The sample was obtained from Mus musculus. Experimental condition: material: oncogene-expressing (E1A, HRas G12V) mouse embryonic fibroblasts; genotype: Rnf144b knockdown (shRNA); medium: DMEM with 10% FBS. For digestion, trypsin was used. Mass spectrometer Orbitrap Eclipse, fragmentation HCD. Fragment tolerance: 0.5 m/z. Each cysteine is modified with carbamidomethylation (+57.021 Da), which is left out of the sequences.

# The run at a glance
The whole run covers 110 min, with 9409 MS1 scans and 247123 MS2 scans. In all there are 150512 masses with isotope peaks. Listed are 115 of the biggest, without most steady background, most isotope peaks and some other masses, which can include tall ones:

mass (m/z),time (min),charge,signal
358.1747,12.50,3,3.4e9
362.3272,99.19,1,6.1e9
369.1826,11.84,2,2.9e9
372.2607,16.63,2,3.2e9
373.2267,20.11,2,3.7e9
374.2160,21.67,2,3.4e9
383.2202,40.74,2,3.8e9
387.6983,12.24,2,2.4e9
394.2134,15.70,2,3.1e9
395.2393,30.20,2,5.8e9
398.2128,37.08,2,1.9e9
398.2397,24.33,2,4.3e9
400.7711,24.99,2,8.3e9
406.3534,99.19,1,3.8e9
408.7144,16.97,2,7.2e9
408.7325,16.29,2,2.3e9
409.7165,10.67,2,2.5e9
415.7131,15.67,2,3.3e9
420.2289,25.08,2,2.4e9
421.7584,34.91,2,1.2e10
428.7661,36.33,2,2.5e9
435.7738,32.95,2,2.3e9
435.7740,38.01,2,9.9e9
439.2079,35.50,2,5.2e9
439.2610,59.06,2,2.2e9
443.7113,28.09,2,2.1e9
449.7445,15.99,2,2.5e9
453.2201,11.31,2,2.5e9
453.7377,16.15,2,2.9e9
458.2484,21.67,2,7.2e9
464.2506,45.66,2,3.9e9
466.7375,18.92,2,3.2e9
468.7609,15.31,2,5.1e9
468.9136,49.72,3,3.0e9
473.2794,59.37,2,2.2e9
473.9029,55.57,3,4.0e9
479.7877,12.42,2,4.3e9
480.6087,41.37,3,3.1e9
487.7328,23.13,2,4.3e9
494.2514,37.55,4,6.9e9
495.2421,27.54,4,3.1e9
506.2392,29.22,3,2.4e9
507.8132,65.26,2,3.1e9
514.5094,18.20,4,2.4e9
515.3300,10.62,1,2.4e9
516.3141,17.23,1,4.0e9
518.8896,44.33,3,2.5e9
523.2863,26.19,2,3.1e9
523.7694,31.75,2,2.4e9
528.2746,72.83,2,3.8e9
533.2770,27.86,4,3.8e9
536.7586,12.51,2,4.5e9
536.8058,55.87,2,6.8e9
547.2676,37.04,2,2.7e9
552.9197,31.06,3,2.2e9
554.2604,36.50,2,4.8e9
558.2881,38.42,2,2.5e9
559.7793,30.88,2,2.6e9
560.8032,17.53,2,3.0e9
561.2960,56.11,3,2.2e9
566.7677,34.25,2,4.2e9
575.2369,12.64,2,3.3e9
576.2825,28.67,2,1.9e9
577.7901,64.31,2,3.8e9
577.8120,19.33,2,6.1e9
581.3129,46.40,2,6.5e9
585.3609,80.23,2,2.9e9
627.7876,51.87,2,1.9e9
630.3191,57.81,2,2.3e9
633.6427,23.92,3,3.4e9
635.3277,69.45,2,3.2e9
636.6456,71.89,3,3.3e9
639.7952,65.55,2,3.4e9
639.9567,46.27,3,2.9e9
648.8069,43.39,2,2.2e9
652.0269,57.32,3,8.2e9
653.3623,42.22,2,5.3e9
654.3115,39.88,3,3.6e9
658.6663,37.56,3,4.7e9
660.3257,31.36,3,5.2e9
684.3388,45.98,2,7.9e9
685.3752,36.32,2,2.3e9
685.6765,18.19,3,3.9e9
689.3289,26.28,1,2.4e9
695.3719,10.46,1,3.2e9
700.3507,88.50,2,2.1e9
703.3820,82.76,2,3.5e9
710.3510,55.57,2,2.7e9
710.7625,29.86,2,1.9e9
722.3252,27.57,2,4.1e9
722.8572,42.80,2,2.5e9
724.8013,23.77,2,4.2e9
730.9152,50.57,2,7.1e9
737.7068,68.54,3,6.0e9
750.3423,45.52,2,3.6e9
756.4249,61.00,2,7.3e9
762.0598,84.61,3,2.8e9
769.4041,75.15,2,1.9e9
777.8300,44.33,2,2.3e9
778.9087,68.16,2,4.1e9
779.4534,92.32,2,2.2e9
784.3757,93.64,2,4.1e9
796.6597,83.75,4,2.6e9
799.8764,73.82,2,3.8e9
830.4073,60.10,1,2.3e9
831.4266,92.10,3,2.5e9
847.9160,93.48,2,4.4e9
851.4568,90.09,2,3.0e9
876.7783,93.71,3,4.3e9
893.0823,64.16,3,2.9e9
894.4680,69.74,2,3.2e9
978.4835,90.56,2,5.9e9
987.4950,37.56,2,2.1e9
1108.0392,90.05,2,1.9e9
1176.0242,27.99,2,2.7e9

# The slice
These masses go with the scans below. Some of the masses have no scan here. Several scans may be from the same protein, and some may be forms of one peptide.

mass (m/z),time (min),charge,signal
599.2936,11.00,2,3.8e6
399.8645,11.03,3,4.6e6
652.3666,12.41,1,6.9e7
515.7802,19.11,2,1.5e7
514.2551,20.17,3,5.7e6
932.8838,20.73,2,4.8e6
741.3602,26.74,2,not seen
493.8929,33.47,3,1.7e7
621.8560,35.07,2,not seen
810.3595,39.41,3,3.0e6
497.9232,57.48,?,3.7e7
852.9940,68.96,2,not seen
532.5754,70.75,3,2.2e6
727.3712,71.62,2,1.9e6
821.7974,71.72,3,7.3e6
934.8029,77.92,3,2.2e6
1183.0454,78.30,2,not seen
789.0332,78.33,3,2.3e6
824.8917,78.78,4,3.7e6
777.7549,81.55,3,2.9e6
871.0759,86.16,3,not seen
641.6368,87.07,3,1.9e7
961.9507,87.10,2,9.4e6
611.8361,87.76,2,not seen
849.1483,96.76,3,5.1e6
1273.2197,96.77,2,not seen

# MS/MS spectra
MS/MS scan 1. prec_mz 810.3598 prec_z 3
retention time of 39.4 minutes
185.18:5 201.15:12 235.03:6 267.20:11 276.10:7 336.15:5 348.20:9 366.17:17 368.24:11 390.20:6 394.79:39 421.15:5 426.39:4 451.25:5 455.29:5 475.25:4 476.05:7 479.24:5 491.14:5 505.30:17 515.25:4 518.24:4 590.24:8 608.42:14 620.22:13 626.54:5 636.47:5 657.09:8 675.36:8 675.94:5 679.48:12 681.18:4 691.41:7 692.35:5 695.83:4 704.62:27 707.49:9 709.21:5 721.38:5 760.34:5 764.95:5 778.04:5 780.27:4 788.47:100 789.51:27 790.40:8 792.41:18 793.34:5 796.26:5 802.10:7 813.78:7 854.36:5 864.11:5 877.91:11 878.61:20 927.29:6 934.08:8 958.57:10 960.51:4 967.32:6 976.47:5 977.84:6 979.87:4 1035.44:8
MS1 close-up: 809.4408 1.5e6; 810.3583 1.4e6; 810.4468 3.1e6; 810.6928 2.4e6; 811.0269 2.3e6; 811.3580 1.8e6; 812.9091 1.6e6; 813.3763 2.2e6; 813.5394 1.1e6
Fragment annotation: 505.30: y4 | 620.22: y5 | 691.41: y6 | 788.47: y7 | 394.79: y7++ | 451.25: y8++ | 958.57: y9 | 877.91: y16++ | 1035.44: y19++ | 201.15: b2 | 675.36: b6 | 455.29: b8++ | 764.95: b14++ | 789.51: y7 isotope
Likeliest peptide: TVCDAQPHSMPSCGLPADTQTR 99%

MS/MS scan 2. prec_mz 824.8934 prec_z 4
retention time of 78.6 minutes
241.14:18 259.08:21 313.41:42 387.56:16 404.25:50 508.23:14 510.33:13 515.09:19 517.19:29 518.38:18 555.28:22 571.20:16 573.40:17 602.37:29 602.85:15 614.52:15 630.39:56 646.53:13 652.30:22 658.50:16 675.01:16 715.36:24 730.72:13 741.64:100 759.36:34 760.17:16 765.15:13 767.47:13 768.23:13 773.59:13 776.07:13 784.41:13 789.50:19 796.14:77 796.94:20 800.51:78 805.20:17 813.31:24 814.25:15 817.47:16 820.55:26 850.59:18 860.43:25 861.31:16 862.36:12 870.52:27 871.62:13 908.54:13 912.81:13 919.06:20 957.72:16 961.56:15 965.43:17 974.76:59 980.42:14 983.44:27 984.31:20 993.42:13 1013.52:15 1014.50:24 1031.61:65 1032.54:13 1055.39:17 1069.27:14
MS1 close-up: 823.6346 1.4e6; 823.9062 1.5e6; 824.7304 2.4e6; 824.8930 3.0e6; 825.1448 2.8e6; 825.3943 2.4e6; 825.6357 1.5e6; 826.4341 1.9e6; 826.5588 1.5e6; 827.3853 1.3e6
Fragment annotation: 602.37: y6 | 715.36: y7 | 961.56: y9 | 741.64: y14++ | 919.06: y17++ | 983.44: y18++ | 259.08: b2 | 658.50: b5 | 908.54: b14++ | 776.07: y15-H3PO4++ | 241.14: b2-H2O | 573.40: b9++ or b14-H3PO4+++ | 1069.27: b18-H3PO4++ or b17++ | 800.51: precursor-H3PO4++++ | 820.55: precursor-H2O++++
Likeliest peptide: EERDKDDQEWESTS[Phospho]PPKPTVFISGVIAR 80%; else EERDKDDQEWES[Phospho]TSPPKPTVFISGVIAR 15%
The fragments leave the site open.

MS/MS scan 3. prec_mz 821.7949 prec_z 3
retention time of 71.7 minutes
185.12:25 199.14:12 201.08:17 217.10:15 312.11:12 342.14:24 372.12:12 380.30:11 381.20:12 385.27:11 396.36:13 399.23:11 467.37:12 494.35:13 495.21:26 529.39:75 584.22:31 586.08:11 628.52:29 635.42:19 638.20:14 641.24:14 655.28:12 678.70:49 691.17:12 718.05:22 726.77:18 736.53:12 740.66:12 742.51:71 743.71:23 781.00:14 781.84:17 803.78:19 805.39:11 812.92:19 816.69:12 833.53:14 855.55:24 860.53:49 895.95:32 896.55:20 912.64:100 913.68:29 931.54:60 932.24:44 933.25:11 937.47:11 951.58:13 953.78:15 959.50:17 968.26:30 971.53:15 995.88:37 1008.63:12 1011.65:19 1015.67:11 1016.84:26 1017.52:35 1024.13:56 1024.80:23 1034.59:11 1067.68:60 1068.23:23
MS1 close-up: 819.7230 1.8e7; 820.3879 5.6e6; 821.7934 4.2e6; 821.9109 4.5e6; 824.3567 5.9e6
Fragment annotation: 529.39: y5 | 628.52: y6 | 742.51: y7 | 855.55: y8 | 912.64: y9 | 1011.65: y10 | 860.53: y17++ | 895.95: y18++ | 931.54: y19++ | 995.88: y20++ | 1024.13: y21++ | 1067.68: y22++ | 217.10: b2 | 971.53: b10 | 968.26: b20++ | 1016.84: b21++ | 199.14: b2-H2O | 399.23: b4-H2O | 718.05: b15-H2O++ | 913.68: y9 isotope
Likeliest peptide: ESLSGQAAARPLVATVGLNVPASVR 99%

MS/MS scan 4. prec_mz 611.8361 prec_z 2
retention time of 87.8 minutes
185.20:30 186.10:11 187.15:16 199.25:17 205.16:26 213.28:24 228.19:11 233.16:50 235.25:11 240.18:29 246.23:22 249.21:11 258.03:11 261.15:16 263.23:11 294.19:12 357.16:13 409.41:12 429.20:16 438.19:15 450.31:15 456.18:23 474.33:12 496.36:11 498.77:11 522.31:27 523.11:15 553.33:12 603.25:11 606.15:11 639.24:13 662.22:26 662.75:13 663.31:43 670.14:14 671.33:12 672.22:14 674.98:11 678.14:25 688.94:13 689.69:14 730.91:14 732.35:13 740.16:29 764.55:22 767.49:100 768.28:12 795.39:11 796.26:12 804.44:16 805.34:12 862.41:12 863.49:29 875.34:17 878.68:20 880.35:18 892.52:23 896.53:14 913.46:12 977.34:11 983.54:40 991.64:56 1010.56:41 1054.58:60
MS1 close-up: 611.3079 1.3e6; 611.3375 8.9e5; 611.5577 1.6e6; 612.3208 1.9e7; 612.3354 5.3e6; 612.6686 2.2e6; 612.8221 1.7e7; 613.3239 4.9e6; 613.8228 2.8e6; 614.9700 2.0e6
Fragment annotation: 246.23: y2 | 474.33: y4 | 767.49: y7 | 896.53: y8 | 983.54: y9 | 1054.58: y10 | 240.18: b3 | 456.18: b5 | 553.33: b6 | 862.41: b9 | 228.19: y2-H2O | 438.19: b5-H2O
Likeliest peptide: PAASEPPVLDVK 99%

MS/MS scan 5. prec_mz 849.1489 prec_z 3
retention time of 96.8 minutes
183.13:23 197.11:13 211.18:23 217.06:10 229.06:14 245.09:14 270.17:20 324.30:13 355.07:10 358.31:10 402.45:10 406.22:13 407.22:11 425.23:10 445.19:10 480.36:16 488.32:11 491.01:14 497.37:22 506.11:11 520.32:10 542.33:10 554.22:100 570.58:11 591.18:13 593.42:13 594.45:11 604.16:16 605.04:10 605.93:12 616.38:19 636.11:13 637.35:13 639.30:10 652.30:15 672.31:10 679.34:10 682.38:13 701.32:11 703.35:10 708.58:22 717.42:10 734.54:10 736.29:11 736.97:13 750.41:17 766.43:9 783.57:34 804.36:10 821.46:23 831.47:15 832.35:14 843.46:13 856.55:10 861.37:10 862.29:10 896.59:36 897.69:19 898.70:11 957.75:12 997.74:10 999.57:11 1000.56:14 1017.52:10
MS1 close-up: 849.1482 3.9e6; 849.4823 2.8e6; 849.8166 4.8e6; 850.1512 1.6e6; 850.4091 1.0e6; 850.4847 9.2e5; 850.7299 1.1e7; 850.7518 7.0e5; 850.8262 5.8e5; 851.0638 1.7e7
Fragment annotation: 406.22: y4 | 682.38: y6 | 783.57: y7 | 896.59: y8 | 554.22: y10++ | 708.58: y13++ | 270.17: b3 | 497.37: b5 | 999.57: b11 | 593.42: b6-NH3 | 766.43: b8-H2O or y7-NH3 | 843.46: precursor-H2O+++ | 897.69: y8 isotope
Likeliest peptide: GVILNISSASGMLPVPLLTIYSATK 90%

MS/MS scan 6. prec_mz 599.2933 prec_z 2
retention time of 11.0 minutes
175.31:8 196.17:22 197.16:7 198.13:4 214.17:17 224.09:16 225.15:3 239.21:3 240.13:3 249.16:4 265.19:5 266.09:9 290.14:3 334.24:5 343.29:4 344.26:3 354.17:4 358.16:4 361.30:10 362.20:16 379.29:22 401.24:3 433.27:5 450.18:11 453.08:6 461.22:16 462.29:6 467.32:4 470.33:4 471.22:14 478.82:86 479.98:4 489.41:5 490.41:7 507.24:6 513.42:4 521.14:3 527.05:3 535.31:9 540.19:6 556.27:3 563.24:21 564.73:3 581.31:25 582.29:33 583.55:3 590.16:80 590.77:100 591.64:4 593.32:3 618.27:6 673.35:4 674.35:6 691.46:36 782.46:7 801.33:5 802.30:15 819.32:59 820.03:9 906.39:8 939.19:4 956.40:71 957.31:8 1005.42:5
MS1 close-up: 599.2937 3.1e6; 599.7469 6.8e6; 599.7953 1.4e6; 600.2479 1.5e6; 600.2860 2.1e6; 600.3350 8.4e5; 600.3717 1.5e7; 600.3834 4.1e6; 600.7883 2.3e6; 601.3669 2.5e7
Fragment annotation: 175.31: y1 | 290.14: y2 | 450.18: y3 | 563.24: y4 | 691.46: y5 | 819.32: y6 | 956.40: y7 | 478.82: y7++ | 535.31: y8++ | 379.29: b3 | 507.24: b4 | 673.35: y5-H2O | 674.35: y5-NH3 | 801.33: y6-H2O | 802.30: y6-NH3 | 224.09: b2-H2O | 361.30: b3-H2O | 362.20: b3-NH3 | 489.41: b4-H2O | 618.27: b5-NH3 | 1005.42: b8-H2O | 214.17: a2 | 590.77: precursor-H2O++ | 957.31: y7 isotope
Likeliest peptide: QIHQQLCDR 99%

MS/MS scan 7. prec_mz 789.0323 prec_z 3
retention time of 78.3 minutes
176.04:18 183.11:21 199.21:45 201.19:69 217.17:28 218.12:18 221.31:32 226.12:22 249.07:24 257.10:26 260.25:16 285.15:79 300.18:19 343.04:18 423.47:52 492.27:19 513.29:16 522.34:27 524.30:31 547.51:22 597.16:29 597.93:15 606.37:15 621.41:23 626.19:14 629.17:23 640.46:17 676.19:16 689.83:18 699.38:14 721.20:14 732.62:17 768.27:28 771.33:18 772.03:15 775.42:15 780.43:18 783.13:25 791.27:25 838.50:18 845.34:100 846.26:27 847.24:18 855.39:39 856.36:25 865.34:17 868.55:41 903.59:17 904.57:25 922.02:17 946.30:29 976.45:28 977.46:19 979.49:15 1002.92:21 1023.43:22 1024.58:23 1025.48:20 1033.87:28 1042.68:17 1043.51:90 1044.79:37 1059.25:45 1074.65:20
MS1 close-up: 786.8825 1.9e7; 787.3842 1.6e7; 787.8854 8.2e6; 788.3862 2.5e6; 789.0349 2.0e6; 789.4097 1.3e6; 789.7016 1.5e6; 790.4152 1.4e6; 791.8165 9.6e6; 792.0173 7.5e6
Fragment annotation: 845.34: y7 | 423.47: y7++ | 946.30: y8 | 1043.51: y9 | 522.34: y9++ | 606.37: y11++ | 1033.87: y18++ | 201.19: b2 | 300.18: b3 | 199.21: b4++ | 791.27: b7 | 626.19: b11++ | 183.11: b2-H2O | 783.13: precursor-H2O+++ | 846.26: y7 isotope
Likeliest peptide: EAVPFSCEFSPAPTPQECLAK 90%

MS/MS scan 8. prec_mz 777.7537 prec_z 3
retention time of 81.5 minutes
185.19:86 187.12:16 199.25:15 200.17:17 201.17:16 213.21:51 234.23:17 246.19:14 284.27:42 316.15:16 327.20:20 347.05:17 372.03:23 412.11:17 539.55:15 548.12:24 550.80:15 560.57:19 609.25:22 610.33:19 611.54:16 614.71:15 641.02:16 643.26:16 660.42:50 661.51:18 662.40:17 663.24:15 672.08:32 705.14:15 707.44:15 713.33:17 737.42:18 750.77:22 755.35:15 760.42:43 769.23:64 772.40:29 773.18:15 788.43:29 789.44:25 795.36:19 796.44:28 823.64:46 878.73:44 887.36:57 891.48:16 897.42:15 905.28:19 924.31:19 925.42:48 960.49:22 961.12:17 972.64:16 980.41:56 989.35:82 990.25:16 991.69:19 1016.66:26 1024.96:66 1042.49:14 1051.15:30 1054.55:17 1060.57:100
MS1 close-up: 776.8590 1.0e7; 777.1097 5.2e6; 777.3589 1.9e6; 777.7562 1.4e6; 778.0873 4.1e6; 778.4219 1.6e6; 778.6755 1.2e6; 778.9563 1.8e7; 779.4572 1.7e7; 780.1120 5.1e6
Fragment annotation: 234.23: y2 | 660.42: y6 | 1016.66: y9 | 887.36: y16++ | 960.49: y17++ | 641.02: y17+++ | 989.35: y18++ | 1024.96: y19++ | 213.21: b2 | 284.27: b3 | 185.19: a2 | 772.40: b15++ or y14++ | 788.43: b8 or y7 | 661.51: y6 isotope
Likeliest peptide: LVAAGFQTAEDVLEVKPSELSK 99%

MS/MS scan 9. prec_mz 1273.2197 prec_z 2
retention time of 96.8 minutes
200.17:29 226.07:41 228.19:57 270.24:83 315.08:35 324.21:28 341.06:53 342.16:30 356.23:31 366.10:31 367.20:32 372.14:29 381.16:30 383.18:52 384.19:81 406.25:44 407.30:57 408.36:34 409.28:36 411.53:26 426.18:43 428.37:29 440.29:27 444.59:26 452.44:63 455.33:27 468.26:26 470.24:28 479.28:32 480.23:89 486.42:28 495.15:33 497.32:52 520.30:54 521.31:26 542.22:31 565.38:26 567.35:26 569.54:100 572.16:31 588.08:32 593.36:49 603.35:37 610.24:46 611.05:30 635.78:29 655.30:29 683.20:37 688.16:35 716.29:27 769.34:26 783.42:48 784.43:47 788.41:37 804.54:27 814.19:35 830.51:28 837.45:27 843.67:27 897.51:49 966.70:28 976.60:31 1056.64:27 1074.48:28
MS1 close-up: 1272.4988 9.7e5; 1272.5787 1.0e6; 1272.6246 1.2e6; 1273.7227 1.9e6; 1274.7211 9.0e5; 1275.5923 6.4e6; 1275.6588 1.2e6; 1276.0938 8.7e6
Same neutral mass as scan 5, in a different charge state and at about the same time. The peaks in common include scan 5's b3, b5, y4 and y7.
Fragment annotation: 406.25: y4 | 783.42: y7 | 270.24: b3 | 383.18: b4 | 497.32: b5 | 479.28: b5-H2O | 593.36: b6-NH3 | 837.45: b9-H2O
Likeliest peptide: GVILNISSASGMLPVPLLTIYSATK 90%

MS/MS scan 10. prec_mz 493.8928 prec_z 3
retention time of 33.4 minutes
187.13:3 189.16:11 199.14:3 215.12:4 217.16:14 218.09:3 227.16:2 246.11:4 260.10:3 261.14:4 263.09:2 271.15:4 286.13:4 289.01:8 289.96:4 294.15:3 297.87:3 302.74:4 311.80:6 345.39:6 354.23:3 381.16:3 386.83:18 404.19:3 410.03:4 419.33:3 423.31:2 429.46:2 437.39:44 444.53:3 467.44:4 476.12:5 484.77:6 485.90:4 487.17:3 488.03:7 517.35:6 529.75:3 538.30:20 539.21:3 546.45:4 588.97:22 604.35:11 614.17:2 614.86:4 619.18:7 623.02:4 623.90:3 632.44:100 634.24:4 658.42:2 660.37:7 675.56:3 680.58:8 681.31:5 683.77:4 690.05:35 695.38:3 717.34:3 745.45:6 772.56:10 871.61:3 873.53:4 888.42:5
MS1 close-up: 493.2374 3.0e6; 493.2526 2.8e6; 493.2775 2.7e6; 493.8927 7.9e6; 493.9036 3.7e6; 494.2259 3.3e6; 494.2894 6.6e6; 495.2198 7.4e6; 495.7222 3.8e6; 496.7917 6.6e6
Fragment annotation: 546.45: y4 | 690.05: y6 | 538.30: y10++ | 588.97: y11++ | 632.44: y12++ | 404.19: b5 | 517.35: b6 | 604.35: b13++
Likeliest peptide: ASGSTLNSASGNCPR via the M+1 peak 98%

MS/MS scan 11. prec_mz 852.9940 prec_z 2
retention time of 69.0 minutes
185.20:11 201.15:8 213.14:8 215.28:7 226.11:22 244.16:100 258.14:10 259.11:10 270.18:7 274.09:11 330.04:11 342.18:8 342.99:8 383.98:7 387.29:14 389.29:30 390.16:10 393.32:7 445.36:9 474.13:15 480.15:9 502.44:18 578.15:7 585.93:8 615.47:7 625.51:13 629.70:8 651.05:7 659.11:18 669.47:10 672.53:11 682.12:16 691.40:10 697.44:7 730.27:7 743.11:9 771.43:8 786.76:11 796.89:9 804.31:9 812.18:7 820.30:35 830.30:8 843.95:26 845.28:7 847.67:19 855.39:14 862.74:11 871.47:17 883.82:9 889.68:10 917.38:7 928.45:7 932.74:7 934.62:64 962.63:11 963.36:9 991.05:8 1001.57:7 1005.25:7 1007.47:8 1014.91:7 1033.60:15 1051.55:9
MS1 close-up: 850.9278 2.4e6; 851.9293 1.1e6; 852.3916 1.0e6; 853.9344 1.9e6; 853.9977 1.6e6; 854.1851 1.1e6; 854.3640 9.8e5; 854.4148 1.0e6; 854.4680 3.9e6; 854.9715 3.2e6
Fragment annotation: 244.16: y2 | 934.62: y8 | 1033.60: y9 | 659.11: y12++ | 274.09: b2 | 389.29: b3 | 502.44: b4 | 615.47: b5 | 672.53: b6 | 771.43: b7 | 625.51: b11++ | 682.12: b12++ | 226.11: y2-H2O | 1007.47: b9-NH3 | 474.13: a4 | 843.95: precursor-H2O++ | 390.16: b3 isotope
Likeliest peptide: LCDLLGVPRPQLVPK 99%

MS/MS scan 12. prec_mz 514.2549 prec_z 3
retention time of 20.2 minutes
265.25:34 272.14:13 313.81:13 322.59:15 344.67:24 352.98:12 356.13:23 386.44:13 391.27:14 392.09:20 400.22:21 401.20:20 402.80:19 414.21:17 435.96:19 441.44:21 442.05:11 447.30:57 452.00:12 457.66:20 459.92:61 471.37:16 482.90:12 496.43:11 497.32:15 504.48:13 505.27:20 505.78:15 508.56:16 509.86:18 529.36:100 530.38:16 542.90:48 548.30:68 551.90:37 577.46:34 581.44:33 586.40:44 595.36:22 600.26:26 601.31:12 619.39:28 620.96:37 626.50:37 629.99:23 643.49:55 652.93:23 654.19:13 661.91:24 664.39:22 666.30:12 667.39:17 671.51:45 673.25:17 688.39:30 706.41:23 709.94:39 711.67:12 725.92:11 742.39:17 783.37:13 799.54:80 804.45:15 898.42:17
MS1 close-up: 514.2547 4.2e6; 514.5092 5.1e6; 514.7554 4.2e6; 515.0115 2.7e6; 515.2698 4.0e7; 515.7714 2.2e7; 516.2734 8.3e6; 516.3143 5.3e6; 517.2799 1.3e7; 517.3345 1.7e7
Fragment annotation: 529.36: y4 | 265.25: y4++ | 643.49: y5 | 742.39: y6 | 661.91: y11++ | 356.13: b3 | 600.26: b5 | 671.51: b6 | 799.54: b7 | 400.22: b7++ | 898.42: b8 | 471.37: b4 or y8++ | 508.56: precursor-H2O+++ | 530.38: y4 isotope | 601.31: b5 isotope
Likeliest peptide: AFHN[Deamidated]EAQVNPERK 90%

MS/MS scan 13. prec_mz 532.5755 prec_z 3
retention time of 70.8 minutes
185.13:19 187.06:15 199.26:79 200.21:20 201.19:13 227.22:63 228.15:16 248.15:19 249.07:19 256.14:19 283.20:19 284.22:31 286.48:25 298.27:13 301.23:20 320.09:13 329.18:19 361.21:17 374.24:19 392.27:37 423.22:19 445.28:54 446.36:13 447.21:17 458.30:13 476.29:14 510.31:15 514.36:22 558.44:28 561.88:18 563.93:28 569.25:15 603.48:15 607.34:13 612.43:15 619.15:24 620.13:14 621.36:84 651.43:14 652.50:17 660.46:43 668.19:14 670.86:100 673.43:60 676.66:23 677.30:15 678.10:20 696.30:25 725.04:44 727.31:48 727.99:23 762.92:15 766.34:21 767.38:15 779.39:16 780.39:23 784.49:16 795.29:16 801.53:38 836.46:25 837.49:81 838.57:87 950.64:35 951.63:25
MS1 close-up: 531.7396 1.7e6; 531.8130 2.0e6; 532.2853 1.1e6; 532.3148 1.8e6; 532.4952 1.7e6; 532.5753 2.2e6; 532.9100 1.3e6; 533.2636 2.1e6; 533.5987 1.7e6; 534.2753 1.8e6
Fragment annotation: 374.24: y3 | 445.28: y4 | 558.44: y5 | 673.43: y6 | 801.53: y7 | 248.15: b2 | 510.31: b4 | 696.30: b6 | 795.29: b7 | 784.49: y7-NH3 | 446.36: y4 isotope
Likeliest peptide: SCFDDAVQDIAQAR 99%

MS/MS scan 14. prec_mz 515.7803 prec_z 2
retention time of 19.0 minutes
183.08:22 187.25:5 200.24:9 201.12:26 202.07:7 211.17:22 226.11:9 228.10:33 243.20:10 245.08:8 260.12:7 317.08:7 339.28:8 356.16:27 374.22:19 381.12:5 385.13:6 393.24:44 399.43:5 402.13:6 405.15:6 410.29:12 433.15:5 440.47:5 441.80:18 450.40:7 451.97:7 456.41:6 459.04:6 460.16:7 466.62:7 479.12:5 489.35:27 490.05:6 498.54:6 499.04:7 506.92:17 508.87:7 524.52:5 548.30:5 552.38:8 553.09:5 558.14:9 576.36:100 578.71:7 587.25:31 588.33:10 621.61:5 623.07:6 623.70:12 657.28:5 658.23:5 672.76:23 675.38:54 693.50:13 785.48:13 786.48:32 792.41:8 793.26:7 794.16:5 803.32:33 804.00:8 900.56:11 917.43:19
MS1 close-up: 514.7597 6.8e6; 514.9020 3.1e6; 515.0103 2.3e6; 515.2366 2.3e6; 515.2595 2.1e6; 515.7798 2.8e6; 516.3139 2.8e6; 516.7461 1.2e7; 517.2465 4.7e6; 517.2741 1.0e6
Fragment annotation: 260.12: y2 | 374.22: y3 | 489.35: y4 | 245.08: y4++ | 576.36: y5 | 675.38: y6 | 803.32: y7 | 917.43: y8 | 228.10: b2 | 356.16: b3 | 657.28: b6 | 243.20: y2-NH3 | 658.23: y6-NH3 | 785.48: y7-H2O | 393.24: y7-H2O++ | 211.17: b2-NH3 | 339.28: b3-NH3 | 200.24: a2 | 506.92: precursor-H2O++
Likeliest peptide: LNQVSN[Deamidated]NIK 90%; else LNQVSNN[Deamidated]IK 5%
The fragments leave the site open.

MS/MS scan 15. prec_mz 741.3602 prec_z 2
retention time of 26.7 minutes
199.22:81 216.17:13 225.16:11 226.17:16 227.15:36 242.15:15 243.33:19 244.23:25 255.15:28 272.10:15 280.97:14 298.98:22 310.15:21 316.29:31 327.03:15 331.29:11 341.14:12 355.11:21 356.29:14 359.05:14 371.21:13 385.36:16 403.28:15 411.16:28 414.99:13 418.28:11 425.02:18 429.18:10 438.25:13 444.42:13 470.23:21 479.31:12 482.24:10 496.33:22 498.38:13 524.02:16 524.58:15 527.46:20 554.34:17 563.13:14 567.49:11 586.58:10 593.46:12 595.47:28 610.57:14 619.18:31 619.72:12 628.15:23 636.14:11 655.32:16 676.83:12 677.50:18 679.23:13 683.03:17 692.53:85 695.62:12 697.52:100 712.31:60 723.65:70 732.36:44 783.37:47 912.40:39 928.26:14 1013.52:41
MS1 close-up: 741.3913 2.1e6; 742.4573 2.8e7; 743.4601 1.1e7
Fragment annotation: 310.15: y2 | 554.34: y4 | 655.32: y5 | 712.31: y6 | 783.37: y7 | 912.40: y8 | 1013.52: y9 | 227.15: b2 | 355.11: b3 | 199.22: a2 | 732.36: precursor-H2O++
Likeliest peptide: IIQNTEAGTEDYK 99%

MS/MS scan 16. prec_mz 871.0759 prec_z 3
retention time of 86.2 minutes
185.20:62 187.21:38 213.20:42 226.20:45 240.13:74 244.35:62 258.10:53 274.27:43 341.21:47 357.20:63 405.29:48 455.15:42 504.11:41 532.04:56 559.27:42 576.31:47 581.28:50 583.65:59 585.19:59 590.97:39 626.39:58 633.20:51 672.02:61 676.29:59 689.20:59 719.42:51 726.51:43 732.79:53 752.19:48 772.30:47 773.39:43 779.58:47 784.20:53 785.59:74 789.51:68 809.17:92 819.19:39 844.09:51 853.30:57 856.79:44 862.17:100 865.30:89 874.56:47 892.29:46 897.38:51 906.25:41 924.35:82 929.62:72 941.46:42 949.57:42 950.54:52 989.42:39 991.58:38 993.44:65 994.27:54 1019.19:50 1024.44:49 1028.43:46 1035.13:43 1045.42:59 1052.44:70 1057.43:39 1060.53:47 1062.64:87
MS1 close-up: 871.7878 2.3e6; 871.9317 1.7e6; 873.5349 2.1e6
Fragment annotation: 585.19: y4 | 809.17: y6 | 924.35: y7 | 1052.44: y8 | 993.44: y16++ | 258.10: b2 | 626.39: b6 | 789.51: b7 | 949.57: b8 | 1062.64: b9 | 865.30: precursor-H2O+++
Likeliest peptide: KETPGLYCLLGDVLQDHSCYDK 99%

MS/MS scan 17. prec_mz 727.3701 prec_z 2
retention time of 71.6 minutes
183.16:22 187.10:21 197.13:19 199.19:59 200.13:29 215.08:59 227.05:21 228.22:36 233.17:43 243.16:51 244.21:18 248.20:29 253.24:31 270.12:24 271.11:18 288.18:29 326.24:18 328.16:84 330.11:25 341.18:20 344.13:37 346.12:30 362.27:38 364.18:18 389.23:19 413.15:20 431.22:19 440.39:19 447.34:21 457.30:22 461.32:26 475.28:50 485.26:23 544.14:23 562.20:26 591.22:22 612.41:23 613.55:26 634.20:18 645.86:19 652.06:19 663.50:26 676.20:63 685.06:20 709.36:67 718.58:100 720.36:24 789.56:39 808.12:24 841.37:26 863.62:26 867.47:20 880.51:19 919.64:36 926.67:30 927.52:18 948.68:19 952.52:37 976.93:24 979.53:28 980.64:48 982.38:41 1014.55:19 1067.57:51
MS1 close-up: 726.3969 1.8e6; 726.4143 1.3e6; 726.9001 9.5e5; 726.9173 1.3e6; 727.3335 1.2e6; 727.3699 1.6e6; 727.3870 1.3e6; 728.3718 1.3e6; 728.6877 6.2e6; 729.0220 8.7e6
Fragment annotation: 248.20: y2 | 362.27: y4 | 461.32: y5 | 676.20: y7 | 789.56: y8 | 952.52: y9 | 1067.57: y10 | 288.18: b2 | 270.12: b2-H2O | 718.58: precursor-H2O++
Likeliest peptide: WTVDYLSQVGGTK 99%

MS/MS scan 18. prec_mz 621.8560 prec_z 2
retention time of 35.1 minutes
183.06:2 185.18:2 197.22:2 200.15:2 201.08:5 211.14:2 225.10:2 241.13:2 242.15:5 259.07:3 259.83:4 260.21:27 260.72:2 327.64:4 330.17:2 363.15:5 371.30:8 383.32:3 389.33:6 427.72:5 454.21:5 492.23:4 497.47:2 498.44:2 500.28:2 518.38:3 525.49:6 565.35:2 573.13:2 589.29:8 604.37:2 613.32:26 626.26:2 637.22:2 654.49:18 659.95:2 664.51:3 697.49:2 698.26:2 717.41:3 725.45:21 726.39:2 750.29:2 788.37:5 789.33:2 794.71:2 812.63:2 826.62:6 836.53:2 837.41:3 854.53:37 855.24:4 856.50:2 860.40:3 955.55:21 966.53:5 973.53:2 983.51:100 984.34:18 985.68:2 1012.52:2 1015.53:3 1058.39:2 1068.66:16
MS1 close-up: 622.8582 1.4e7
Fragment annotation: 260.21: y2 | 389.33: y3 | 518.38: y4 | 589.29: y5 | 860.40: y8 | 973.53: y9 | 383.32: b3 | 454.21: b4 | 525.49: b5 | 654.49: b6 | 725.45: b7 | 854.53: b8 | 983.51: b9 | 371.30: y3-H2O | 500.28: y4-H2O | 837.41: b8-NH3 | 966.53: b9-NH3 | 697.49: a7 | 955.55: y9-H2O or a9 | 1068.66: y10-H2O or a10 | 726.39: b7 isotope | 984.34: b9 isotope
Likeliest peptide: RLLAAEAEELK 99%

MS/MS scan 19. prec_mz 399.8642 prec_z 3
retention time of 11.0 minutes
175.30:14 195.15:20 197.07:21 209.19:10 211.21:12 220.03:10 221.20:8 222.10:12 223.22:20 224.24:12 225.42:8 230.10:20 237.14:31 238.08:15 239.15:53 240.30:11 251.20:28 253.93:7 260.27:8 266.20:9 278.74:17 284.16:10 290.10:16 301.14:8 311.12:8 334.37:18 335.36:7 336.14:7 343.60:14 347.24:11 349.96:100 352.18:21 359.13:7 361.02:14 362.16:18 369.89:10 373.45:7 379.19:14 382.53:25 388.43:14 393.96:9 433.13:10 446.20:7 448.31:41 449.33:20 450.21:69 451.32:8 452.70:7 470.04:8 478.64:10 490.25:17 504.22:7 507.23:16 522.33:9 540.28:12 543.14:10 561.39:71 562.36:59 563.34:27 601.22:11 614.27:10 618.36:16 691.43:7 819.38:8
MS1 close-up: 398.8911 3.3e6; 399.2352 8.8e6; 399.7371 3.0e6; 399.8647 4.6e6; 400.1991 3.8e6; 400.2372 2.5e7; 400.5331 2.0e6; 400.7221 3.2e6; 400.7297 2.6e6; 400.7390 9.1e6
Same neutral mass as scan 6, at another charge and at about the same time. Shared peaks include that scan's b3, b4, y1, y2, y3, y5 and y6.
Fragment annotation: 175.30: y1 | 290.10: y2 | 450.21: y3 | 691.43: y5 | 819.38: y6 | 379.19: b3 | 507.23: b4 | 433.13: y3-NH3 | 451.32: y3 isotope
Likeliest peptide: QIHQQLCDR 99%

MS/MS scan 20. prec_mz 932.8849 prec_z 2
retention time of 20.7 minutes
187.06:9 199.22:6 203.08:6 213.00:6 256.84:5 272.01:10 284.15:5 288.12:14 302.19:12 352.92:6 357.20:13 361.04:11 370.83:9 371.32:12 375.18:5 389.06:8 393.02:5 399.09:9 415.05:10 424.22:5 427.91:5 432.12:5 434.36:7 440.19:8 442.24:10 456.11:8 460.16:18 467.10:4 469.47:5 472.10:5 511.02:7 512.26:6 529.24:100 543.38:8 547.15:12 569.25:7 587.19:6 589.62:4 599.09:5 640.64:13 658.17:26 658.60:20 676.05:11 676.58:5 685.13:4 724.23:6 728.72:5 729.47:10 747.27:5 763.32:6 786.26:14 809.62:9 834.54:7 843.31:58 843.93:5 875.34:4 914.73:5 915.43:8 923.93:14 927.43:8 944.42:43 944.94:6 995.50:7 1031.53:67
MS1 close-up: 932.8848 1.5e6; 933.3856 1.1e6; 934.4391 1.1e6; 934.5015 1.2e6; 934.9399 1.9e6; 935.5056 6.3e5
Fragment annotation: 272.01: y2 | 529.24: y4 | 786.26: y6 | 843.31: y7 | 944.42: y8 | 1031.53: y9 | 187.06: b2 | 302.19: b3 | 389.06: b4 | 460.16: b5 | 547.15: b6 | 676.05: b7 | 747.27: b8 | 415.05: y3-NH3 | 927.43: y8-NH3 | 284.15: b3-H2O | 442.24: b5-H2O | 361.04: a4 | 658.17: y5 or b7-H2O | 923.93: precursor-H2O++
Likeliest peptide: ADDSASEASSTGQEPCPR 99%

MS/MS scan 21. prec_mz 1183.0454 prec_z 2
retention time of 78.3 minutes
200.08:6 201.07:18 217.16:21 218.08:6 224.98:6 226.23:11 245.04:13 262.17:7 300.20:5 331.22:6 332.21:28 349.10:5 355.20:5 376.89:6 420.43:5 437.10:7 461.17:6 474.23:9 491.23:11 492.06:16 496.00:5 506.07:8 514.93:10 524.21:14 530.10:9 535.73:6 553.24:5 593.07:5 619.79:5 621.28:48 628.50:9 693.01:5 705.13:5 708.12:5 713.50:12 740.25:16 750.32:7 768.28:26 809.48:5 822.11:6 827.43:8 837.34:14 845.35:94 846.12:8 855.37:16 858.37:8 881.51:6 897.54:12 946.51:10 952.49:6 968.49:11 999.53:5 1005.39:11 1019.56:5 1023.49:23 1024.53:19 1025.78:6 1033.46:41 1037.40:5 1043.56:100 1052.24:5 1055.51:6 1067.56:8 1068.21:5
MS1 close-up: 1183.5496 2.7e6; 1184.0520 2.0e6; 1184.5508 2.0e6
Same neutral mass as scan 7, at another charge and at about the same time. The peaks in common include that scan's b2, b3, y7, y8, y9 and y18++.
Fragment annotation: 331.22: y3 | 491.23: y4 | 845.35: y7 | 946.51: y8 | 1043.56: y9 | 1033.46: y18++ | 201.07: b2 | 300.20: b3 | 1067.56: b9 | 200.08: y2-H2O | 474.23: y4-NH3 | 827.43: y7-H2O
Likeliest peptide: EAVPFSCEFSPAPTPQECLAK 90%

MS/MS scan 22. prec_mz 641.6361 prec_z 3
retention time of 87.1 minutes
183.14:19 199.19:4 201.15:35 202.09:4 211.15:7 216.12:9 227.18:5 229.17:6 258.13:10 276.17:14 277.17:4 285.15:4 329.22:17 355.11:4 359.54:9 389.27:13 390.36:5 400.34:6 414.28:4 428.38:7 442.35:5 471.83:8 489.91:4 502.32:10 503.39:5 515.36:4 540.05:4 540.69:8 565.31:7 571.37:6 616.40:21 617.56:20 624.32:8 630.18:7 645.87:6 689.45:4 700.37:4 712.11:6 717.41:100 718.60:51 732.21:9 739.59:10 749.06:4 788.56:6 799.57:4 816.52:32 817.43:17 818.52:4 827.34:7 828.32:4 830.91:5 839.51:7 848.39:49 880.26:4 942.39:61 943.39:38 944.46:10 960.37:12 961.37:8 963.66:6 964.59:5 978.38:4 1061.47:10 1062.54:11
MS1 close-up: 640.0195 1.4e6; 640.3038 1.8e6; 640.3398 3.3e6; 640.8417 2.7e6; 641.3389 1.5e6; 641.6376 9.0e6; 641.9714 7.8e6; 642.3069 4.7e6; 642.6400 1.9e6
Fragment annotation: 276.17: y2 | 389.27: y3 | 502.32: y4 | 616.40: y5 | 717.41: y6 | 359.54: y6++ | 816.52: y7 | 963.66: y8 | 540.05: y9++ | 739.59: y12++ | 848.39: y14++ | 229.17: b2 | 960.37: b8 | 700.37: y6-NH3 | 799.57: y7-NH3 | 211.15: b2-H2O | 827.34: b7-H2O | 942.39: b8-H2O | 471.83: b8-H2O++ | 201.15: a2 | 258.13: a3 or y2-H2O | 390.36: y3 isotope | 718.60: y6 isotope | 817.43: y7 isotope | 828.32: b7-H2O isotope | 943.39: b8-H2O isotope | 961.37: b8 isotope
Likeliest peptide: EVGCHFDDFVTNLIEK 99%

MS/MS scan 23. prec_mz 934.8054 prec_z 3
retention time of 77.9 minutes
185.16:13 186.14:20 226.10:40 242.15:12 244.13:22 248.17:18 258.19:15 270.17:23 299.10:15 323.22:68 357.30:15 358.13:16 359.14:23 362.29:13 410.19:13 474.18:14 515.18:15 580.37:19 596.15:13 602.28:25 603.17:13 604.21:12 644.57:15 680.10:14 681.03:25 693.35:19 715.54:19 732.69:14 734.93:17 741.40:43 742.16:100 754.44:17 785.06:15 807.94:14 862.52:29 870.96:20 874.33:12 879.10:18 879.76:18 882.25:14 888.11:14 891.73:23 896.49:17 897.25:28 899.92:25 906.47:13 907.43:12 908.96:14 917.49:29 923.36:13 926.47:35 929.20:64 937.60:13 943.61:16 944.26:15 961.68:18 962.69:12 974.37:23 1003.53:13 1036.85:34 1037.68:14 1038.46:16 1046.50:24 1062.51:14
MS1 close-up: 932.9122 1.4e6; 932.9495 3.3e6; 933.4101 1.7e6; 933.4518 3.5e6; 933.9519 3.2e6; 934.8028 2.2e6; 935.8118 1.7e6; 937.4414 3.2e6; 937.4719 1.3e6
Fragment annotation: 515.18: y5 | 715.54: y7 | 862.52: y8 | 961.68: y9 | 1062.51: y10 | 644.57: y12++ | 741.40: y14++ | 785.06: y15++ | 879.10: y17++ | 1036.85: y19++ | 244.13: b2 | 474.18: b4 | 917.49: b7 | 1046.50: b8 | 226.10: b2-H2O | 359.14: b3 or y3 | 602.28: y6 or b5 | 943.61: y18++ or y9-H2O | 929.20: precursor-H2O+++ | 962.69: y9 isotope
Likeliest peptide: DKDDQEWESTSPPKPTVFISGVIAR 99%

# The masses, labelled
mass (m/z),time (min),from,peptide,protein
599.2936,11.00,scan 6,QIHQQLCDR,Tbcd
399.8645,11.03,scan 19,QIHQQLCDR,Tbcd
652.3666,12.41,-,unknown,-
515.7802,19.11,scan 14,LNQVSN[Deamidated]NIK (site uncertain),Hsd17b12
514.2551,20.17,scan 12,AFHN[Deamidated]EAQVNPERK,Tcp1
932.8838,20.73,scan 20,ADDSASEASSTGQEPCPR,Klhdc4
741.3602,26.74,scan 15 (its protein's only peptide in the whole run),IIQNTEAGTEDYK,Arhgef18 (rests on one peptide)
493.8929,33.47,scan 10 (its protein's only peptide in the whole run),ASGSTLNSASGNCPR via the M+1 peak,Dcaf5 (rests on one peptide)
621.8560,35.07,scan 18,RLLAAEAEELK,Soat1
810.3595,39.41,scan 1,TVCDAQPHSMPSCGLPADTQTR,Knstrn
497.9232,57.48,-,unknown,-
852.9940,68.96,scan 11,LCDLLGVPRPQLVPK,Tbcd
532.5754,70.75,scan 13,SCFDDAVQDIAQAR,Klhdc4
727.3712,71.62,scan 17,WTVDYLSQVGGTK,Tyw5
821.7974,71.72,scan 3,ESLSGQAAARPLVATVGLNVPASVR,Uqcrfs1
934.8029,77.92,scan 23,DKDDQEWESTSPPKPTVFISGVIAR,Dap
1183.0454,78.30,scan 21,EAVPFSCEFSPAPTPQECLAK,Ttc27
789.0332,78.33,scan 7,EAVPFSCEFSPAPTPQECLAK,Ttc27
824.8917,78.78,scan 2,EERDKDDQEWESTS[Phospho]PPKPTVFISGVIAR (site uncertain),Dap
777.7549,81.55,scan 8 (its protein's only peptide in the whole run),LVAAGFQTAEDVLEVKPSELSK,Rad51c (rests on one peptide)
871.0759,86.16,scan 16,KETPGLYCLLGDVLQDHSCYDK,Ttc27
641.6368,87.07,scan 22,EVGCHFDDFVTNLIEK,Soat1
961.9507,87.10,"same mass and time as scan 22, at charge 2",EVGCHFDDFVTNLIEK,Soat1
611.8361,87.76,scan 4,PAASEPPVLDVK,Uqcrfs1
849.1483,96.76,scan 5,GVILNISSASGMLPVPLLTIYSATK,Hsd17b12
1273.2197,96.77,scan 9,GVILNISSASGMLPVPLLTIYSATK,Hsd17b12

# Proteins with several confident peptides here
- Scans 2 and 23: 2 peptides of Death-associated protein 1 (Dap, Q91XC8). These scans cover residues 38-65 of its 102 residues.
- Scans 3 and 4: 2 peptides of Cytochrome b-c1 complex subunit Rieske, mitochondrial (Uqcrfs1, Q9CR68). These scans cover residues 35-46 and 53-77 of its 274 residues.
- Scans 5, 9 and 14: 2 peptides of Very-long-chain 3-oxoacyl-CoA reductase (Hsd17b12, O70503). These scans cover residues 87-95 and 182-206 of its 312 residues.
- Scans 6, 11 and 19: 2 peptides of Tubulin-specific chaperone D (Tbcd, Q8BYA0). These scans cover residues 659-667 and 1177-1191 of its 1196 residues.
- Scans 7, 16 and 21: 2 peptides of Tetratricopeptide repeat protein 27 (Ttc27, Q8CD92). These scans cover residues 297-317 and 500-521 of its 847 residues.
- Scans 13 and 20: 2 peptides of Kelch domain-containing protein 4 (Klhdc4, Q921I2). These scans cover residues 415-432 and 570-583 of its 584 residues.
- Scans 18 and 22: 2 peptides of Sterol O-acyltransferase 1 (Soat1, Q61263). These scans cover residues 42-52 and 58-73 of its 540 residues.